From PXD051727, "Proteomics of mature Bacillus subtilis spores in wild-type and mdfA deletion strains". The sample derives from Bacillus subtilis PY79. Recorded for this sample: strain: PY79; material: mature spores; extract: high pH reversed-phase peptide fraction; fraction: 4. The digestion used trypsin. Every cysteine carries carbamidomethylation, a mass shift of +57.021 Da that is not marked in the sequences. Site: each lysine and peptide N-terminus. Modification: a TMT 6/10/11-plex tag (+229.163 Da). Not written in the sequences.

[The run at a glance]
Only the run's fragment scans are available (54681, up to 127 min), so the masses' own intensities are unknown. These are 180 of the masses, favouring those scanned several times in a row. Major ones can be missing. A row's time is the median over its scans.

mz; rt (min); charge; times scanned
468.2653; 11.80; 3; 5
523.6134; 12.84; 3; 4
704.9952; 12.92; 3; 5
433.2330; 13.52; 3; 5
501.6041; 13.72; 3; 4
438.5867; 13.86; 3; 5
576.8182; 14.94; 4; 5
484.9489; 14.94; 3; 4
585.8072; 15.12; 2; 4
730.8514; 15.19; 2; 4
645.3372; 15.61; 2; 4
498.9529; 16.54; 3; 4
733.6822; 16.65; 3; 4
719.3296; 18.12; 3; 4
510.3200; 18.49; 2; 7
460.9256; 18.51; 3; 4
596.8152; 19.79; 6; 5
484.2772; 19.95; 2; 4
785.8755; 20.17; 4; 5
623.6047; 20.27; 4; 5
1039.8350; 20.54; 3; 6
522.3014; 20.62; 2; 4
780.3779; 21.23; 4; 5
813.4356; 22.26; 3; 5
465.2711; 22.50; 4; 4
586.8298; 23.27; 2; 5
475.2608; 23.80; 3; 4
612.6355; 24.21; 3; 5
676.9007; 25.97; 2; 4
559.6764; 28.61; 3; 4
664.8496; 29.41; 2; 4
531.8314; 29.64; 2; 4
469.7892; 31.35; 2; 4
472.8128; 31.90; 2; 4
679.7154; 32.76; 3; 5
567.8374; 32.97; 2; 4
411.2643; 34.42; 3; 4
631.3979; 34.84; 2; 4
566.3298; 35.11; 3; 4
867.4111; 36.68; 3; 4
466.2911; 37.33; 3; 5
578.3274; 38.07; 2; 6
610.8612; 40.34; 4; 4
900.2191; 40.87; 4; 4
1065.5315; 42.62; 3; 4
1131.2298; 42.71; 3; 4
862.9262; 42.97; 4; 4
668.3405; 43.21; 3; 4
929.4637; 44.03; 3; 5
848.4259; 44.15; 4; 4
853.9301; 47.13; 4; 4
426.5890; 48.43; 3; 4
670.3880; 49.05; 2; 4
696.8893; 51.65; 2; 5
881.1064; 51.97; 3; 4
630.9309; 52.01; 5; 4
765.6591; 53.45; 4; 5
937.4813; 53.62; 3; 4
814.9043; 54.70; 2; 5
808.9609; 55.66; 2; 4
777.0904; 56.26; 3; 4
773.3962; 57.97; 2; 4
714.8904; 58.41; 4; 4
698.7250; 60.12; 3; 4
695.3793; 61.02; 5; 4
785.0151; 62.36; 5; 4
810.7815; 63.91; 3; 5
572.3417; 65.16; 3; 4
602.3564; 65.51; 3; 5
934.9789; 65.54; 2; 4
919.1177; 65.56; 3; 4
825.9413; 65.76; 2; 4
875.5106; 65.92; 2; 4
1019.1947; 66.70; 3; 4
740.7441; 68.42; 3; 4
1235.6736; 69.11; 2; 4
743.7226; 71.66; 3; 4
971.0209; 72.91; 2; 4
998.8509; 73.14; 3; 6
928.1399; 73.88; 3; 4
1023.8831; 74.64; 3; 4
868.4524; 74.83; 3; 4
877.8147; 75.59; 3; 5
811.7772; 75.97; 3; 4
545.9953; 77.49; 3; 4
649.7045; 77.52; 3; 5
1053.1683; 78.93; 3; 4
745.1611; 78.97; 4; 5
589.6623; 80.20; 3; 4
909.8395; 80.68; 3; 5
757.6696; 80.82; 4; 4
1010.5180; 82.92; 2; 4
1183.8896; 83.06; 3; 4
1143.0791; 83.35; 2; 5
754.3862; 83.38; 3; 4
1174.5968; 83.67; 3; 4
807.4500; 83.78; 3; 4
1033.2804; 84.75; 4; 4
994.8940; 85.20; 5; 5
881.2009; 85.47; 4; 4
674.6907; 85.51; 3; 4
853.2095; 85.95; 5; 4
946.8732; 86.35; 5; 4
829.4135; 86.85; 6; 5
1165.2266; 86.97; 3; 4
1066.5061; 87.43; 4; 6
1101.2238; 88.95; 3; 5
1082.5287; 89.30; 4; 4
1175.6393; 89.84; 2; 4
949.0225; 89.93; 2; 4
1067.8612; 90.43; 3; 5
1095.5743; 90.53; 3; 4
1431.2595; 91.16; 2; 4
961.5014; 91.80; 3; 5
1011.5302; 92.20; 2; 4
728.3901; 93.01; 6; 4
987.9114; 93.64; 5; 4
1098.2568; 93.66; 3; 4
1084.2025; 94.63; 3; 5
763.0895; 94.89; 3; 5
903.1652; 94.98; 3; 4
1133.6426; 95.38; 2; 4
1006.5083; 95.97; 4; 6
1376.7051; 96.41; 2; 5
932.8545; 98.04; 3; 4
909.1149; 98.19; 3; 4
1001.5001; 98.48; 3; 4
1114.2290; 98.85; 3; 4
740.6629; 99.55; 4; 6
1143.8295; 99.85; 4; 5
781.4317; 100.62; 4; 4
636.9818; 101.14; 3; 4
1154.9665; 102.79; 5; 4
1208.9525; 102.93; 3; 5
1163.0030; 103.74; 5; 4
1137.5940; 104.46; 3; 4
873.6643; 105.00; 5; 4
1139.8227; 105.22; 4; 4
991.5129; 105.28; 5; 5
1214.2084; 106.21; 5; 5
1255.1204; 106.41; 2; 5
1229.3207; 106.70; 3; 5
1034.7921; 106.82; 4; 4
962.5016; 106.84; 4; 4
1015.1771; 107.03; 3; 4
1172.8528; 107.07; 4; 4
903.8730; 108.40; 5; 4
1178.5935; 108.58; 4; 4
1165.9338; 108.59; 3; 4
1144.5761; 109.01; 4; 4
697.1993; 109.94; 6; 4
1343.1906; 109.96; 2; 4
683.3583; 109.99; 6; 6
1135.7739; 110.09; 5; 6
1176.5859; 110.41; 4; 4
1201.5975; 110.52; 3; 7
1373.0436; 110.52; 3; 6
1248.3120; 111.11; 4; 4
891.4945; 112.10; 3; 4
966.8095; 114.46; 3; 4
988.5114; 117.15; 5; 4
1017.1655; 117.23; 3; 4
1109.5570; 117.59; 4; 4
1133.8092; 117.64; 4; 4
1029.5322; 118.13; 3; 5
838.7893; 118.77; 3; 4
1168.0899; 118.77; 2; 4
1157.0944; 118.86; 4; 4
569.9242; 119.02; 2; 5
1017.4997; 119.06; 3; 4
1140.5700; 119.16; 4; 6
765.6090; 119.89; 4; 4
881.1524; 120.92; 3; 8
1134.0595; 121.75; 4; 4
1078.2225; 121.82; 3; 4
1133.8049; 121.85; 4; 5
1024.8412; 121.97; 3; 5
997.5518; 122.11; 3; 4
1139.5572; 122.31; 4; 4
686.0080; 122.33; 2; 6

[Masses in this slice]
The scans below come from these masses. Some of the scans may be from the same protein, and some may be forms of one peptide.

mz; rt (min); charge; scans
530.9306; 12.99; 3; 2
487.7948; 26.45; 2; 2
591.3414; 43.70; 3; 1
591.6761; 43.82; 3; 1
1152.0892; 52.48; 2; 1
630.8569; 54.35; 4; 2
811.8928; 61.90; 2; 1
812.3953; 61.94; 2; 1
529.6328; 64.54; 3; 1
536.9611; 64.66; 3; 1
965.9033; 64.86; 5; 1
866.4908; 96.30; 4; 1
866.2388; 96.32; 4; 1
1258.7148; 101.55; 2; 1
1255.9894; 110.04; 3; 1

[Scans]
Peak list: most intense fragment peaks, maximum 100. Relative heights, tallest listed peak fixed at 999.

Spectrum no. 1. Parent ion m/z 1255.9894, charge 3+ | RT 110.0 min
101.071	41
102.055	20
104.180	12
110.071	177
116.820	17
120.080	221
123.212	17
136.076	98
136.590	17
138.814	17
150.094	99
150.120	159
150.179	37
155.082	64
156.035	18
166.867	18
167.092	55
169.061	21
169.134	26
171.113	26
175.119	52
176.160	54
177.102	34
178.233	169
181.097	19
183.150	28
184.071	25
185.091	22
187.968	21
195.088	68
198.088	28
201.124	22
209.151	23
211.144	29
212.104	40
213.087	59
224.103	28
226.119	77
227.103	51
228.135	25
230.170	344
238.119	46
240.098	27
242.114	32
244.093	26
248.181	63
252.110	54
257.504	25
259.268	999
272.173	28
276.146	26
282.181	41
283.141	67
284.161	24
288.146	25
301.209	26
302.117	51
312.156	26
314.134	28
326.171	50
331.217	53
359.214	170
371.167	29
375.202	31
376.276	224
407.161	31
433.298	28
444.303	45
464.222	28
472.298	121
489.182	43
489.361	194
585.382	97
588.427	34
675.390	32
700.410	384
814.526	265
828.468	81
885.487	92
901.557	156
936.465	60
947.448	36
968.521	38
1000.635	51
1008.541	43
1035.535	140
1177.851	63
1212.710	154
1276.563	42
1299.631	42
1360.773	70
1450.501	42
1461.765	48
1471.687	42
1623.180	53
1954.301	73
Top candidate: EILDQGM[+15.9949]ESDGFIFNLGHGVFPDVSPEVLK as its M+2 isotope
P(correct): 0.85
What each peak is: 101.071 (Q immonium), 102.055 (E immonium), 110.071 (H immonium), 120.080 (F immonium), 230.170 (cleaved tag), 252.110 (internal GHG), 284.161 (internal VSP), 312.156 (internal PDV), 314.134 (internal SPE), 326.171 (internal PEV), 331.217 (a1), 359.214 (b1), 375.202 (internal IFN), 376.276 (y1), 444.303 (a2), 472.298 (b2), 489.361 (y2), 585.382 (b3), 588.427 (y3), 700.410 (b4), 814.526 (y5), 828.468 (b5), 885.487 (b6), 901.557 (y6), 968.521 (b7-CH4SO), 1000.635 (y7), 1212.710 (y9), 1299.631 (b10-CH4SO)

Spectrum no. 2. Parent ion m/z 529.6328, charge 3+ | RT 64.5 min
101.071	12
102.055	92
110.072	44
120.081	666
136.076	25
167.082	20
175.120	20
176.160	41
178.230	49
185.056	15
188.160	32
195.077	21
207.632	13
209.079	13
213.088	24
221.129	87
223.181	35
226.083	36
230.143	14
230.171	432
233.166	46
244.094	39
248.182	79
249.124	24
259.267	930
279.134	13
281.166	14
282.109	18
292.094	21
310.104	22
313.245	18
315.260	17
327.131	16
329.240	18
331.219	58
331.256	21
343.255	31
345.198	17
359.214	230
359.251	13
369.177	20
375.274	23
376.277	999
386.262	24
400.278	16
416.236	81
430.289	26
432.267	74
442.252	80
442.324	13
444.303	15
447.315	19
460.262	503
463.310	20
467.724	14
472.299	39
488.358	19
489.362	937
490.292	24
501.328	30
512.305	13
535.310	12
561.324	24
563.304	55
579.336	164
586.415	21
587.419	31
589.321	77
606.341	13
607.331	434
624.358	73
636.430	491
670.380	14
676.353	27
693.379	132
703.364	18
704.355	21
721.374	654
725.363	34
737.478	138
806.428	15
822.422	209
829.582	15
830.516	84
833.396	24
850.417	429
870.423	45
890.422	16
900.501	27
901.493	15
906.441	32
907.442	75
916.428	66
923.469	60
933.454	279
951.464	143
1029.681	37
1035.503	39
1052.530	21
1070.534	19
Top candidate: ETFNETFLK
P(correct): 0.99
What each peak is: 102.055 (E immonium), 120.081 (F immonium), 221.129 (internal TF-CO), 226.083 (internal NE-H2O), 230.171 (cleaved tag), 244.094 (internal NE), 249.124 (internal TF), 331.219 (a1), 359.214 (b1), 359.251 (y1-NH3), 376.277 (y1), 432.267 (a2), 442.252 (b2-H2O), 460.262 (b2), 489.362 (y2), 579.336 (a3), 589.321 (b3-H2O), 607.331 (b3), 636.430 (y3), 693.379 (a4), 703.364 (b4-H2O), 721.374 (b4), 737.478 (y4), 822.422 (a5), 833.396 (b5-NH3), 850.417 (b5), 923.469 (a6), 933.454 (b6-H2O), 951.464 (b6)

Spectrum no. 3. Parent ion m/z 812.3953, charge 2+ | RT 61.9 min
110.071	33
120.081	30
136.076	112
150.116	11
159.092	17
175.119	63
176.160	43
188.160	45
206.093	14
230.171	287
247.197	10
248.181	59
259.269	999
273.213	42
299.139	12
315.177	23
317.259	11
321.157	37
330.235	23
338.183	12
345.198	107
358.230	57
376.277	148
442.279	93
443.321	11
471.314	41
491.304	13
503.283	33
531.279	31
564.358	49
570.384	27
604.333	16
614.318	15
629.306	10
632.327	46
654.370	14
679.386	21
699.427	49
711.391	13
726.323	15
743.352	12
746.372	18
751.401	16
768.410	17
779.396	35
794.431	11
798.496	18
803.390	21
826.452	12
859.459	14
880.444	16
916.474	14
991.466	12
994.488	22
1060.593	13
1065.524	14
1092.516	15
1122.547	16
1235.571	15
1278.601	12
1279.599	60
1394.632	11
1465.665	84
Top candidate: DWTFTNAGYYR as its M+1 isotope
P(correct): 0.99
What each peak is: 120.081 (F immonium), 136.076 (Y immonium), 159.092 (W immonium), 175.119 (y1), 230.171 (cleaved tag), 321.157 (y2-NH3), 338.183 (y2), 345.198 (b1), 503.283 (a2), 531.279 (b2), 604.333 (a3), 614.318 (b3-H2O), 629.306 (y5), 632.327 (b3), 726.323 (y6-NH3), 743.352 (y6), 751.401 (a4), 779.396 (b4), 803.390 (parent-NH3 2+), 880.444 (b5), 991.466 (y8), 994.488 (b6), 1065.524 (b7), 1092.516 (y9), 1122.547 (b8), 1278.601 (y10), 1279.599 (y10 13C)

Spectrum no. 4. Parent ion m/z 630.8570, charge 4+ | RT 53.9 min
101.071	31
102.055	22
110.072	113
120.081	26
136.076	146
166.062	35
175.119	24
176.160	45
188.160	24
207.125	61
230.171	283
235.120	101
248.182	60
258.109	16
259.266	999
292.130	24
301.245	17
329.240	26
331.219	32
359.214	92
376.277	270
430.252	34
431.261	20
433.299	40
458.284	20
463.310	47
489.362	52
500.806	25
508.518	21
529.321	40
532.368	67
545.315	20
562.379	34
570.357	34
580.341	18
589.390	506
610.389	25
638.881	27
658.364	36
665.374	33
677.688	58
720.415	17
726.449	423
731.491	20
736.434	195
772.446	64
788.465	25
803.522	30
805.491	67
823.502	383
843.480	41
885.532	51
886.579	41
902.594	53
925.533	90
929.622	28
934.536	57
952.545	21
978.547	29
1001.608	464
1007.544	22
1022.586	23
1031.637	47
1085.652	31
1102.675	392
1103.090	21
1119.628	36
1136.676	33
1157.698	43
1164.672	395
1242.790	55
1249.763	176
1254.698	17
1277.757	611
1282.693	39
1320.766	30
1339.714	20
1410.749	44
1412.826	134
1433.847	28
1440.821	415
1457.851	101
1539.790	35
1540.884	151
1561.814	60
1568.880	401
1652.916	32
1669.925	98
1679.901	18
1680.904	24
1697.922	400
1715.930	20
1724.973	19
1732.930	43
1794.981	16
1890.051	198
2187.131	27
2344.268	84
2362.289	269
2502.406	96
Top candidate: not identified

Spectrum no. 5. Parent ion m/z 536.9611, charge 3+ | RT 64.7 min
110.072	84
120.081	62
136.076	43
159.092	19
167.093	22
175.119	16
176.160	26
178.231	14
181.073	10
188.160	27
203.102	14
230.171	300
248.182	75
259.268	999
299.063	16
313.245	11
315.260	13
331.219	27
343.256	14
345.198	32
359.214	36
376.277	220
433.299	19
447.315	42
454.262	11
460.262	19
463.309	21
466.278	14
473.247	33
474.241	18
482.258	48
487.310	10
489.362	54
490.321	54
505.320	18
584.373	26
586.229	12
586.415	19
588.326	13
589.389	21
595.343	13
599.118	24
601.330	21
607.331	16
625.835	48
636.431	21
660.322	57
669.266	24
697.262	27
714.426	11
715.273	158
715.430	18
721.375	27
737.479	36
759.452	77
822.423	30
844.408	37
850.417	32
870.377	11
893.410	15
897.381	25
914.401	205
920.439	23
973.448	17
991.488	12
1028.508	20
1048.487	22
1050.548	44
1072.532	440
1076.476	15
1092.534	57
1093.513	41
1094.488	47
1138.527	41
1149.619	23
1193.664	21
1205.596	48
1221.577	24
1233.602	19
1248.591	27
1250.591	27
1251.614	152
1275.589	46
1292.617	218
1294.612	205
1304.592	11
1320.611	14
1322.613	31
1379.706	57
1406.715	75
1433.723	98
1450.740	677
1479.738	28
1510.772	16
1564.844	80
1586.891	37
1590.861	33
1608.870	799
Top candidate: ETFNETFLK plus a sodium ion in place of a proton (+21.982 Da), site not determined
P(correct): 0.40
What each peak is: 120.081 (F immonium), 230.171 (cleaved tag), 331.219 (a1), 359.214 (b1), 376.277 (y1), 460.262 (b2), 489.362 (y2), 607.331 (b3), 625.835 (y8 2+), 636.431 (y3), 721.375 (b4), 737.479 (y4), 973.448 (b6), 1149.619 (y7), 1233.602 (b8), 1608.870 (parent)

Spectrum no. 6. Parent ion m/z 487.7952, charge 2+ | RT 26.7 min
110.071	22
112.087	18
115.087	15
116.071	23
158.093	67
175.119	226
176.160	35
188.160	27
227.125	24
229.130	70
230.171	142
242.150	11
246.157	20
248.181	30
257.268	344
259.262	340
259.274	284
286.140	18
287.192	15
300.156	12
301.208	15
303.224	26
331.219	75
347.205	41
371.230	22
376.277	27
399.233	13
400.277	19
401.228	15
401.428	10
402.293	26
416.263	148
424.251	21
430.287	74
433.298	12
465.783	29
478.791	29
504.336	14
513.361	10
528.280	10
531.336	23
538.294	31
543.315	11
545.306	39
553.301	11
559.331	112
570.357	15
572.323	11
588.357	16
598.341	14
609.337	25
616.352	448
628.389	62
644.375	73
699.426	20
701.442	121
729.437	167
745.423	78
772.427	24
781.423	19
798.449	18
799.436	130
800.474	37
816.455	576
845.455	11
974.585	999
Top candidate: TVEGIAR
P(correct): 0.99
What each peak is: 112.087 (R-NH3 immonium), 158.093 (y1-NH3), 175.119 (y1), 229.130 (y2-NH3), 230.171 (cleaved tag), 242.150 (internal GIA), 246.157 (y2), 286.140 (internal VEG), 300.156 (internal EGI), 303.224 (a1), 331.219 (b1), 399.233 (y4-NH3), 402.293 (a2), 416.263 (y4), 430.287 (b2), 478.791 (parent-H2O 2+), 528.280 (y5-NH3), 531.336 (a3), 545.306 (y5), 559.331 (b3), 588.357 (a4), 598.341 (b4-H2O), 616.352 (b4), 644.375 (y6), 701.442 (a5), 729.437 (b5), 800.474 (b6), 974.585 (parent)

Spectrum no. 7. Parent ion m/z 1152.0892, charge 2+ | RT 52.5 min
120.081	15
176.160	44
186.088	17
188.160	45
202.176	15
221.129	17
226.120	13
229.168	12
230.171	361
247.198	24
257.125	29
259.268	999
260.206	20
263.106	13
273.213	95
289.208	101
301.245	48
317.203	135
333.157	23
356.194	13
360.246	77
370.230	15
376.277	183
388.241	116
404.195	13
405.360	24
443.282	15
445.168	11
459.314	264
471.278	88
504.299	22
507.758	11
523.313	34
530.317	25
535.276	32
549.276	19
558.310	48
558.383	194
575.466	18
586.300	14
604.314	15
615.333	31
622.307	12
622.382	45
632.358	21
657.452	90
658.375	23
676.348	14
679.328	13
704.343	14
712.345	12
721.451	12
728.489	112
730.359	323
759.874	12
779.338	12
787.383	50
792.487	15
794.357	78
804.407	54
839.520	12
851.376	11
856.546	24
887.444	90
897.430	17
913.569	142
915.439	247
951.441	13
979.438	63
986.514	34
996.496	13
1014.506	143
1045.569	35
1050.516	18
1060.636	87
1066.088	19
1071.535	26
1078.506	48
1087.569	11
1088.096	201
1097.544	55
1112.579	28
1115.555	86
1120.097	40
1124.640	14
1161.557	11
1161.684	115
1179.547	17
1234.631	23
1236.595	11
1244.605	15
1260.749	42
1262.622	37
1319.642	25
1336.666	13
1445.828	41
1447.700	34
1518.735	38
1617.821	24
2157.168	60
Top candidate: SAM[+15.9949]SGDGQVTFGQAVVM[+15.9949]K
P(correct): 0.99
What each peak is: 120.081 (F immonium), 230.171 (cleaved tag), 289.208 (a1), 317.203 (b1), 360.246 (a2), 370.230 (b2-H2O), 376.277 (y1), 388.241 (b2), 459.314 (y2-CH4SO), 471.278 (b3-CH4SO), 523.313 (y2), 535.276 (b3), 558.310 (b4-CH4SO), 558.383 (y3-CH4SO), 615.333 (b5-CH4SO), 622.307 (b4), 622.382 (y3), 657.452 (y4-CH4SO), 679.328 (b5), 721.451 (y4), 728.489 (y5-CH4SO), 730.359 (b6-CH4SO), 787.383 (b7-CH4SO), 792.487 (y5), 794.357 (b6), 851.376 (b7), 856.546 (y6-CH4SO), 913.569 (y7-CH4SO), 915.439 (b8-CH4SO), 951.441 (a8), 979.438 (b8), 1014.506 (b9-CH4SO), 1050.516 (a9), 1060.636 (y8-CH4SO), 1078.506 (b9), 1115.555 (b10-CH4SO), 1120.097 (parent-CH4SO 2+), 1124.640 (y8), 1161.684 (y9-CH4SO), 1179.547 (b10), 1260.749 (y10-CH4SO), 1262.622 (b11-CH4SO), 1319.642 (b12-CH4SO), 1445.828 (y12-CH4SO), 1447.700 (b13-CH4SO), 1518.735 (b14-CH4SO), 1617.821 (b15-CH4SO)

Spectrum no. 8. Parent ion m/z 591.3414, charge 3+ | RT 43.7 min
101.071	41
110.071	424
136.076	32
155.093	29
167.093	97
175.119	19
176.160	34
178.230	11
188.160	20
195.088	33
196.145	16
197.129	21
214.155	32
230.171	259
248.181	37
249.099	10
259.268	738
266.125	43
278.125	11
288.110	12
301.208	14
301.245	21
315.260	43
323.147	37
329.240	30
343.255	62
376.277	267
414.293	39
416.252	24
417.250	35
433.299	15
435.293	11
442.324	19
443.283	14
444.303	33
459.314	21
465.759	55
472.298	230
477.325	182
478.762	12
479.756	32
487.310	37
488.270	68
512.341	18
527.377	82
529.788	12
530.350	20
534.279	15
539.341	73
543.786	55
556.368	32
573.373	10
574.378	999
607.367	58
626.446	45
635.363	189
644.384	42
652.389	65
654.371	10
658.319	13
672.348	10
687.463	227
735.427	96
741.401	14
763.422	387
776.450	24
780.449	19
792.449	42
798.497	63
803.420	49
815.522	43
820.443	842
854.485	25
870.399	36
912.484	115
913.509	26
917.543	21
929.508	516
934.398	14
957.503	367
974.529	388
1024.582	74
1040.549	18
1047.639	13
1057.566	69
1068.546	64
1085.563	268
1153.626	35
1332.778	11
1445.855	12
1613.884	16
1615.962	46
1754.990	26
Top candidate: LEYQGHQLPTK
P(correct): 0.99
What each peak is: 101.071 (Q immonium), 110.071 (H immonium), 136.076 (Y immonium), 167.093 (internal GH-CO), 195.088 (internal GH), 230.171 (cleaved tag), 266.125 (internal HQ), 315.260 (a1), 323.147 (internal QGH), 343.255 (b1), 376.277 (y1), 444.303 (a2), 459.314 (y2-H2O), 472.298 (b2), 477.325 (y2), 534.279 (b7-H2O 2+), 556.368 (y3-H2O), 574.378 (y3), 607.367 (a3), 635.363 (b3), 687.463 (y4), 735.427 (a4), 763.422 (b4), 792.449 (a5), 798.497 (y5-NH3), 803.420 (b5-NH3), 815.522 (y5), 820.443 (b5), 929.508 (a6), 957.503 (b6), 1057.566 (a7), 1085.563 (b7)

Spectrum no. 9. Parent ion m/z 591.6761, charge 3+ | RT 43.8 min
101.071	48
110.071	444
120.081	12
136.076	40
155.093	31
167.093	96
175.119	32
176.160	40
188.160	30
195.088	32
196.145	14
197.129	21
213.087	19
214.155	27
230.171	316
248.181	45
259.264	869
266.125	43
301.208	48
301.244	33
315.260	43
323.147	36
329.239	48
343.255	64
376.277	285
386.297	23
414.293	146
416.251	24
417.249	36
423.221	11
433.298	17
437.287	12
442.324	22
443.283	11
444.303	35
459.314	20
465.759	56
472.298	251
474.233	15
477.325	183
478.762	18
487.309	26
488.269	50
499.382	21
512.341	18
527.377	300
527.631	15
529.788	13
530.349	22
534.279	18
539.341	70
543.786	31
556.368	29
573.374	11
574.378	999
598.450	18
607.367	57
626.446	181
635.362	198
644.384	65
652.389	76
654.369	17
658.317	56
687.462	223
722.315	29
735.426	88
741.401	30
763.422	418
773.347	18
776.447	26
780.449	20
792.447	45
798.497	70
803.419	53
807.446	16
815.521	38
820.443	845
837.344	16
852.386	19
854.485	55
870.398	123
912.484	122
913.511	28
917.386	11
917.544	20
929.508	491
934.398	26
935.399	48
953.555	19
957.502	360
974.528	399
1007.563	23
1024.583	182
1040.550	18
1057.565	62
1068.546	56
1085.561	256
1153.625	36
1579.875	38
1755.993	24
Top candidate: LEYQGHQLPTK as its M+1 isotope
P(correct): 0.99
What each peak is: 101.071 (Q immonium), 110.071 (H immonium), 136.076 (Y immonium), 167.093 (internal GH-CO), 195.088 (internal GH), 230.171 (cleaved tag), 266.125 (internal HQ), 315.260 (a1), 323.147 (internal QGH), 343.255 (b1), 376.277 (y1), 444.303 (a2), 459.314 (y2-H2O), 472.298 (b2), 477.325 (y2), 534.279 (b7-H2O 2+), 556.368 (y3-H2O), 574.378 (y3), 607.367 (a3), 635.362 (b3), 687.462 (y4), 735.426 (a4), 763.422 (b4), 792.447 (a5), 798.497 (y5-NH3), 803.419 (b5-NH3), 815.521 (y5), 820.443 (b5), 929.508 (a6), 957.502 (b6), 1057.565 (a7), 1085.561 (b7)

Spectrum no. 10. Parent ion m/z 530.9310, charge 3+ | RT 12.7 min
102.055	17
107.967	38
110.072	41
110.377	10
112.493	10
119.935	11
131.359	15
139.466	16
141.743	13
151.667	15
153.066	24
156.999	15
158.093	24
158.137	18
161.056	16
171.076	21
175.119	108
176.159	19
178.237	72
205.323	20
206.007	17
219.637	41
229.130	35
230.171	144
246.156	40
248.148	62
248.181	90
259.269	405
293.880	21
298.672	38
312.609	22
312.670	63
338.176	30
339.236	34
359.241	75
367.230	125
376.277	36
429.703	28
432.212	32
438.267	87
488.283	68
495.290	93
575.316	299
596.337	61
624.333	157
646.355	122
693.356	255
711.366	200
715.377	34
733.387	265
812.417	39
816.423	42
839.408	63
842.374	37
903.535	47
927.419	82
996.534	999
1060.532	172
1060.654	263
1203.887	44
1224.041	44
Top candidate: HAGESM[+15.9949]SASEIAR
P(correct): 0.99
What each peak is: 102.055 (E immonium), 110.072 (H immonium), 158.093 (y1-NH3), 175.119 (y1), 219.637 (b2 2+), 229.130 (y2-NH3), 230.171 (cleaved tag), 246.156 (y2), 248.148 (b3 2+), 312.670 (b4 2+), 339.236 (a1), 359.241 (y3), 367.230 (b1), 429.703 (b6 2+), 438.267 (b2), 488.283 (y4), 495.290 (b3), 575.316 (y5), 596.337 (a4), 624.333 (b4), 646.355 (y6), 693.356 (b5-H2O), 711.366 (b5), 715.377 (y7-H2O), 733.387 (y7), 816.423 (y8-CH4SO), 927.419 (b7-H2O)

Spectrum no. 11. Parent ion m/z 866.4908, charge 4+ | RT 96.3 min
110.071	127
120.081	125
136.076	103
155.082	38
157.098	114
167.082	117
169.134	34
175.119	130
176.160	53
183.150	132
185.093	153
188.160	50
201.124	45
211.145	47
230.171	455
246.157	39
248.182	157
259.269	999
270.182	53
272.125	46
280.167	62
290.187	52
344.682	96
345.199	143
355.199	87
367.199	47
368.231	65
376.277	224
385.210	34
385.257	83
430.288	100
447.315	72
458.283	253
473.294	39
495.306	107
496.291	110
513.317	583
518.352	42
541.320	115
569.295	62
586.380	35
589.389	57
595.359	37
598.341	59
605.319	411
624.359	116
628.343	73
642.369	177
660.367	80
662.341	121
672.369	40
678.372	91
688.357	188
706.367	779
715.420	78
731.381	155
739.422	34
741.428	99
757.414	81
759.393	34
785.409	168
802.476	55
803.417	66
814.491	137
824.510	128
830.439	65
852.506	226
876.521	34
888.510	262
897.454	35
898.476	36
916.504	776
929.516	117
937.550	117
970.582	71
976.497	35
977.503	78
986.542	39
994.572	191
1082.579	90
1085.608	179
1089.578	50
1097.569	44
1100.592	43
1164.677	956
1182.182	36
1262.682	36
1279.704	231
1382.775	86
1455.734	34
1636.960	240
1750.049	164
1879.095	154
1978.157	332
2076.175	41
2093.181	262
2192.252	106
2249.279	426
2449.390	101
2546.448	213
Top candidate: DIM[+15.9949]TPLPSIGVDVEIKN[+0.9840]GIGPVIDQPIR as its M+1 isotope
P(correct): 0.90
What each peak is: 155.082 (internal GP), 157.098 (internal GV), 167.082 (internal PS-H2O), 175.119 (y1), 183.150 (internal PL-CO), 185.093 (internal PS), 201.124 (internal SI), 211.145 (internal PL), 230.171 (cleaved tag), 270.182 (internal IGV), 272.125 (internal GVD), 345.199 (b1), 355.199 (internal PSIG), 368.231 (y3-NH3), 385.210 (internal IGVD), 385.257 (y3), 430.288 (a2), 458.283 (b2), 473.294 (internal KN[+0.9840]), 495.306 (y4-H2O), 496.291 (y4-NH3), 513.317 (y4), 541.320 (b3-CH4SO), 569.295 (internal PSIGVD), 586.380 (internal IKN[+0.9840]), 605.319 (b3), 628.343 (y5), 642.369 (b4-CH4SO), 678.372 (a4), 688.357 (b4-H2O), 706.367 (b4), 715.420 (internal EIKN[+0.9840]), 739.422 (b5-CH4SO), 741.428 (y6), 785.409 (b5-H2O), 803.417 (b5), 852.506 (b6-CH4SO), 888.510 (a6), 916.504 (b6), 937.550 (y8), 994.572 (y9), 1082.579 (b8-H2O), 1100.592 (b8), 1164.677 (y11), 1262.682 (y12-NH3), 1279.704 (y12), 1636.960 (y13), 1750.049 (y14), 1879.095 (y15), 1978.157 (y16), 2076.175 (y17-NH3), 2093.181 (y17), 2192.252 (y18), 2249.279 (y19), 2449.390 (y21), 2546.448 (y22)

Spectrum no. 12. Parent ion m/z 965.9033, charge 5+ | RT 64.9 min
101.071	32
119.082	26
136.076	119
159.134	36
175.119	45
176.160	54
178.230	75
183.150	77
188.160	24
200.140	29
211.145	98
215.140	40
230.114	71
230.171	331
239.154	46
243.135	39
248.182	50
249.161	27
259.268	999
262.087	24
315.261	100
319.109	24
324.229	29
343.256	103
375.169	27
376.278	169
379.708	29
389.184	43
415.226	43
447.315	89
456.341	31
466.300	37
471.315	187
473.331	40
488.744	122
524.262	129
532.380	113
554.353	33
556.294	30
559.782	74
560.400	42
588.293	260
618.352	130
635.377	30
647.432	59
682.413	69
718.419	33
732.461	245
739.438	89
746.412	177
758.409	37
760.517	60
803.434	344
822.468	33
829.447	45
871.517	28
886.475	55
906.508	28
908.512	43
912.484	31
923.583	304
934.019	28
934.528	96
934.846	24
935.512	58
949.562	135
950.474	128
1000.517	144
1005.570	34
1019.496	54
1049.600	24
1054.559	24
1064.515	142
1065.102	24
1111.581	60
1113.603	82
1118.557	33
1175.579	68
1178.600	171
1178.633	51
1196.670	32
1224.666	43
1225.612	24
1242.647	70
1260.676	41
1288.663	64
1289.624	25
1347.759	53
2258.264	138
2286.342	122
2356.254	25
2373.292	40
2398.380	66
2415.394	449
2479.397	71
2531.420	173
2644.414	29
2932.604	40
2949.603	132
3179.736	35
Top candidate: no reliable match

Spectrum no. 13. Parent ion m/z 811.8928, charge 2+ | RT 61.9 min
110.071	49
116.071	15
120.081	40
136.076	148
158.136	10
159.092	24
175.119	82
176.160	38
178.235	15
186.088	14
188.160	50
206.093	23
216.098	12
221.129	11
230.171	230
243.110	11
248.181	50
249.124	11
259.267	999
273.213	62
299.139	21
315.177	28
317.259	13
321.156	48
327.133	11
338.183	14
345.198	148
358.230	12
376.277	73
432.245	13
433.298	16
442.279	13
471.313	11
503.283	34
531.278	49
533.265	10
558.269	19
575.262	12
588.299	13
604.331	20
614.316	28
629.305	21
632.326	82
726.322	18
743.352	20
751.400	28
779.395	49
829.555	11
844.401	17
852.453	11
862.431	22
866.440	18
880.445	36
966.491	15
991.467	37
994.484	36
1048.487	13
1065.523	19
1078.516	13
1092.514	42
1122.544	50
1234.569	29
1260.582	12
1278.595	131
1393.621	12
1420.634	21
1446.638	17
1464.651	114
Top candidate: DWTFTNAGYYR
P(correct): 0.99
What each peak is: 120.081 (F immonium), 136.076 (Y immonium), 159.092 (W immonium), 175.119 (y1), 230.171 (cleaved tag), 243.110 (internal NAG), 321.156 (y2-NH3), 338.183 (y2), 345.198 (b1), 503.283 (a2), 531.278 (b2), 558.269 (y4), 604.331 (a3), 614.316 (b3-H2O), 629.305 (y5), 632.326 (b3), 726.322 (y6-NH3), 743.352 (y6), 751.400 (a4), 779.395 (b4), 844.401 (y7), 852.453 (a5), 862.431 (b5-H2O), 880.445 (b5), 966.491 (a6), 991.467 (y8), 994.484 (b6), 1048.487 (b7-NH3), 1065.523 (b7), 1092.514 (y9), 1122.544 (b8), 1260.582 (y10-H2O), 1278.595 (y10)

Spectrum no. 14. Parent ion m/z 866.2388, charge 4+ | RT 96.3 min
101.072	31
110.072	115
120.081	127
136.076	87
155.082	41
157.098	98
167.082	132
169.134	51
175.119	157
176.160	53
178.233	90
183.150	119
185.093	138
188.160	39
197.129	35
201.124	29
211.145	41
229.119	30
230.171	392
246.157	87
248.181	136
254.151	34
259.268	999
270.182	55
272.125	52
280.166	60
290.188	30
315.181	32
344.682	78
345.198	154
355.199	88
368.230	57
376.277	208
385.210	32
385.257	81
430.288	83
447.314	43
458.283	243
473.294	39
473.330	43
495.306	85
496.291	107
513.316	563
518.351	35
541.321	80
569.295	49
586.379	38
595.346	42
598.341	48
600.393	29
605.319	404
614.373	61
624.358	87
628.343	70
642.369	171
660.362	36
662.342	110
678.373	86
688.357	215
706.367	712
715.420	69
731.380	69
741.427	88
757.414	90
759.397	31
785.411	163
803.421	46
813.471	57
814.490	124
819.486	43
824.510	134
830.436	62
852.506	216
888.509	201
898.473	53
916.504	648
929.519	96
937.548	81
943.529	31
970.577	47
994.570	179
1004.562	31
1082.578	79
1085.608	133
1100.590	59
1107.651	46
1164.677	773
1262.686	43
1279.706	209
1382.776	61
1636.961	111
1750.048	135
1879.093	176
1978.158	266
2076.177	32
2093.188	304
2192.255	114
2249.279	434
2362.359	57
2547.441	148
Top candidate: DIM[+15.9949]TPLPSIGVDVEIKN[+0.9840]GIGPVIDQPIR
P(correct): 0.99
What each peak is: 101.072 (Q immonium), 155.082 (internal GP), 157.098 (internal GV), 167.082 (internal PS-H2O), 169.134 (internal PV-CO), 175.119 (y1), 183.150 (internal PL-CO), 185.093 (internal PS), 197.129 (internal PV), 201.124 (internal SI), 211.145 (internal PL), 229.119 (internal VE), 230.171 (cleaved tag), 254.151 (internal GPV), 270.182 (internal IGV), 272.125 (internal GVD), 345.198 (b1), 355.199 (internal PSIG), 368.230 (y3-NH3), 385.210 (internal IGVD), 385.257 (y3), 430.288 (a2), 458.283 (b2), 473.294 (internal KN[+0.9840]), 495.306 (y4-H2O), 496.291 (y4-NH3), 513.316 (y4), 541.321 (b3-CH4SO), 569.295 (internal PSIGVD), 586.379 (internal IKN[+0.9840]), 600.393 (internal EIK), 605.319 (b3), 628.343 (y5), 642.369 (b4-CH4SO), 678.373 (a4), 688.357 (b4-H2O), 706.367 (b4), 715.420 (internal EIKN[+0.9840]), 741.427 (y6), 785.411 (b5-H2O), 803.421 (b5), 852.506 (b6-CH4SO), 888.509 (a6), 916.504 (b6), 937.548 (y8), 994.570 (y9), 1082.578 (b8-H2O), 1100.590 (b8), 1107.651 (y10), 1164.677 (y11), 1262.686 (y12-NH3), 1279.706 (y12), 1636.961 (y13), 1750.048 (y14), 1879.093 (y15), 1978.158 (y16), 2076.177 (y17-NH3), 2093.188 (y17), 2192.255 (y18), 2249.279 (y19), 2362.359 (y20)

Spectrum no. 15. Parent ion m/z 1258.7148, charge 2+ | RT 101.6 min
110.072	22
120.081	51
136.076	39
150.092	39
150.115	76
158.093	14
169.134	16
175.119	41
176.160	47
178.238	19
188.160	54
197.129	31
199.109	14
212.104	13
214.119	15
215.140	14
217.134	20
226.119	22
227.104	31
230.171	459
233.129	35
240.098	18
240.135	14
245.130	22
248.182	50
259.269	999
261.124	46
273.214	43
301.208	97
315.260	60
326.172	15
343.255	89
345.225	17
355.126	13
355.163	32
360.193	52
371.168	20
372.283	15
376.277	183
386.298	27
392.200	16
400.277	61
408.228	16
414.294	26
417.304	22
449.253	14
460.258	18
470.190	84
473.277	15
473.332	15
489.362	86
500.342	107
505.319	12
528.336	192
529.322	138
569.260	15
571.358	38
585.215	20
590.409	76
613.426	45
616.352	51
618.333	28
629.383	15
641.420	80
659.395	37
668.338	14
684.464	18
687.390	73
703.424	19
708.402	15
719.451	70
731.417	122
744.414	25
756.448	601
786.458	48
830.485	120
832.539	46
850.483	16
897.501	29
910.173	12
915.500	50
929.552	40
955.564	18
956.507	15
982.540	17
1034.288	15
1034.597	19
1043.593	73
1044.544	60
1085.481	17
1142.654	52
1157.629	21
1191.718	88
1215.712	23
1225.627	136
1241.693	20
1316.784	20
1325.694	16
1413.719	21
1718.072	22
Top candidate: LGQIDPEQDVPYVLETIK as its M+1 isotope
P(correct): 0.99
What each peak is: 136.076 (Y immonium), 230.171 (cleaved tag), 315.260 (a1), 326.172 (internal IDP), 343.255 (b1), 355.163 (internal PEQ), 360.193 (internal VPY), 372.283 (a2), 376.277 (y1), 400.277 (b2), 470.190 (internal DPEQ), 473.277 (internal PYVL), 489.362 (y2), 500.342 (a3), 528.336 (b3), 569.260 (internal PEQDV), 590.409 (y3), 613.426 (a4), 641.420 (b4), 719.451 (y4), 756.448 (b5), 832.539 (y5), 982.540 (b7), 1191.718 (y8), 1225.627 (b9)

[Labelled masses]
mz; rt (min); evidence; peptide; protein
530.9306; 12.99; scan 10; HAGESM[+15.9949]SASEIAR; clpQ
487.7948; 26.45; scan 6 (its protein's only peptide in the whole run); TVEGIAR; atpE (rests on one peptide)
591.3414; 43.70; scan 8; LEYQGHQLPTK; yvaM
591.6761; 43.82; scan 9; LEYQGHQLPTK as its M+1 isotope; yvaM
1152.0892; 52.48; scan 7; SAM[+15.9949]SGDGQVTFGQAVVM[+15.9949]K; clpQ
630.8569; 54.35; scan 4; unlabelled; -
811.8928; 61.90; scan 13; DWTFTNAGYYR; yvaM
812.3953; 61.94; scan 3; DWTFTNAGYYR as its M+1 isotope; yvaM
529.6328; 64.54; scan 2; ETFNETFLK; hemE
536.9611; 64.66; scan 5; ETFNETFLK with a sodium ion in place of a proton (+21.982 Da) (unlocalised) (only a guess); hemE, if the peptide is right
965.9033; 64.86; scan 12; unlabelled; -
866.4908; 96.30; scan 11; DIM[+15.9949]TPLPSIGVDVEIKN[+0.9840]GIGPVIDQPIR as its M+1 isotope; hemE
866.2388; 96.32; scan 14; DIM[+15.9949]TPLPSIGVDVEIKN[+0.9840]GIGPVIDQPIR; hemE
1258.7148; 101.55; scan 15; LGQIDPEQDVPYVLETIK as its M+1 isotope; hemE
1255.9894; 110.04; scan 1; EILDQGM[+15.9949]ESDGFIFNLGHGVFPDVSPEVLK as its M+2 isotope; hemE

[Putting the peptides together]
- Scans 1, 2, 11, 14 and 15: 4 peptides of Uroporphyrinogen decarboxylase (hemE, P32395). These scans cover residues 5-13, 78-105, 113-130 and 305-334 of its 353 residues. Scan 5 may belong here too.
- Scans 3, 8, 9 and 13: 2 peptides of AB hydrolase superfamily protein YvaM (yvaM, O32234). These scans cover residues 207-217 and 228-238 of its 256 residues.
- Scans 7 and 10: 2 peptides of ATP-dependent protease subunit ClpQ (clpQ, P39070). These scans cover residues 18-35 and 146-158 of its 181 residues.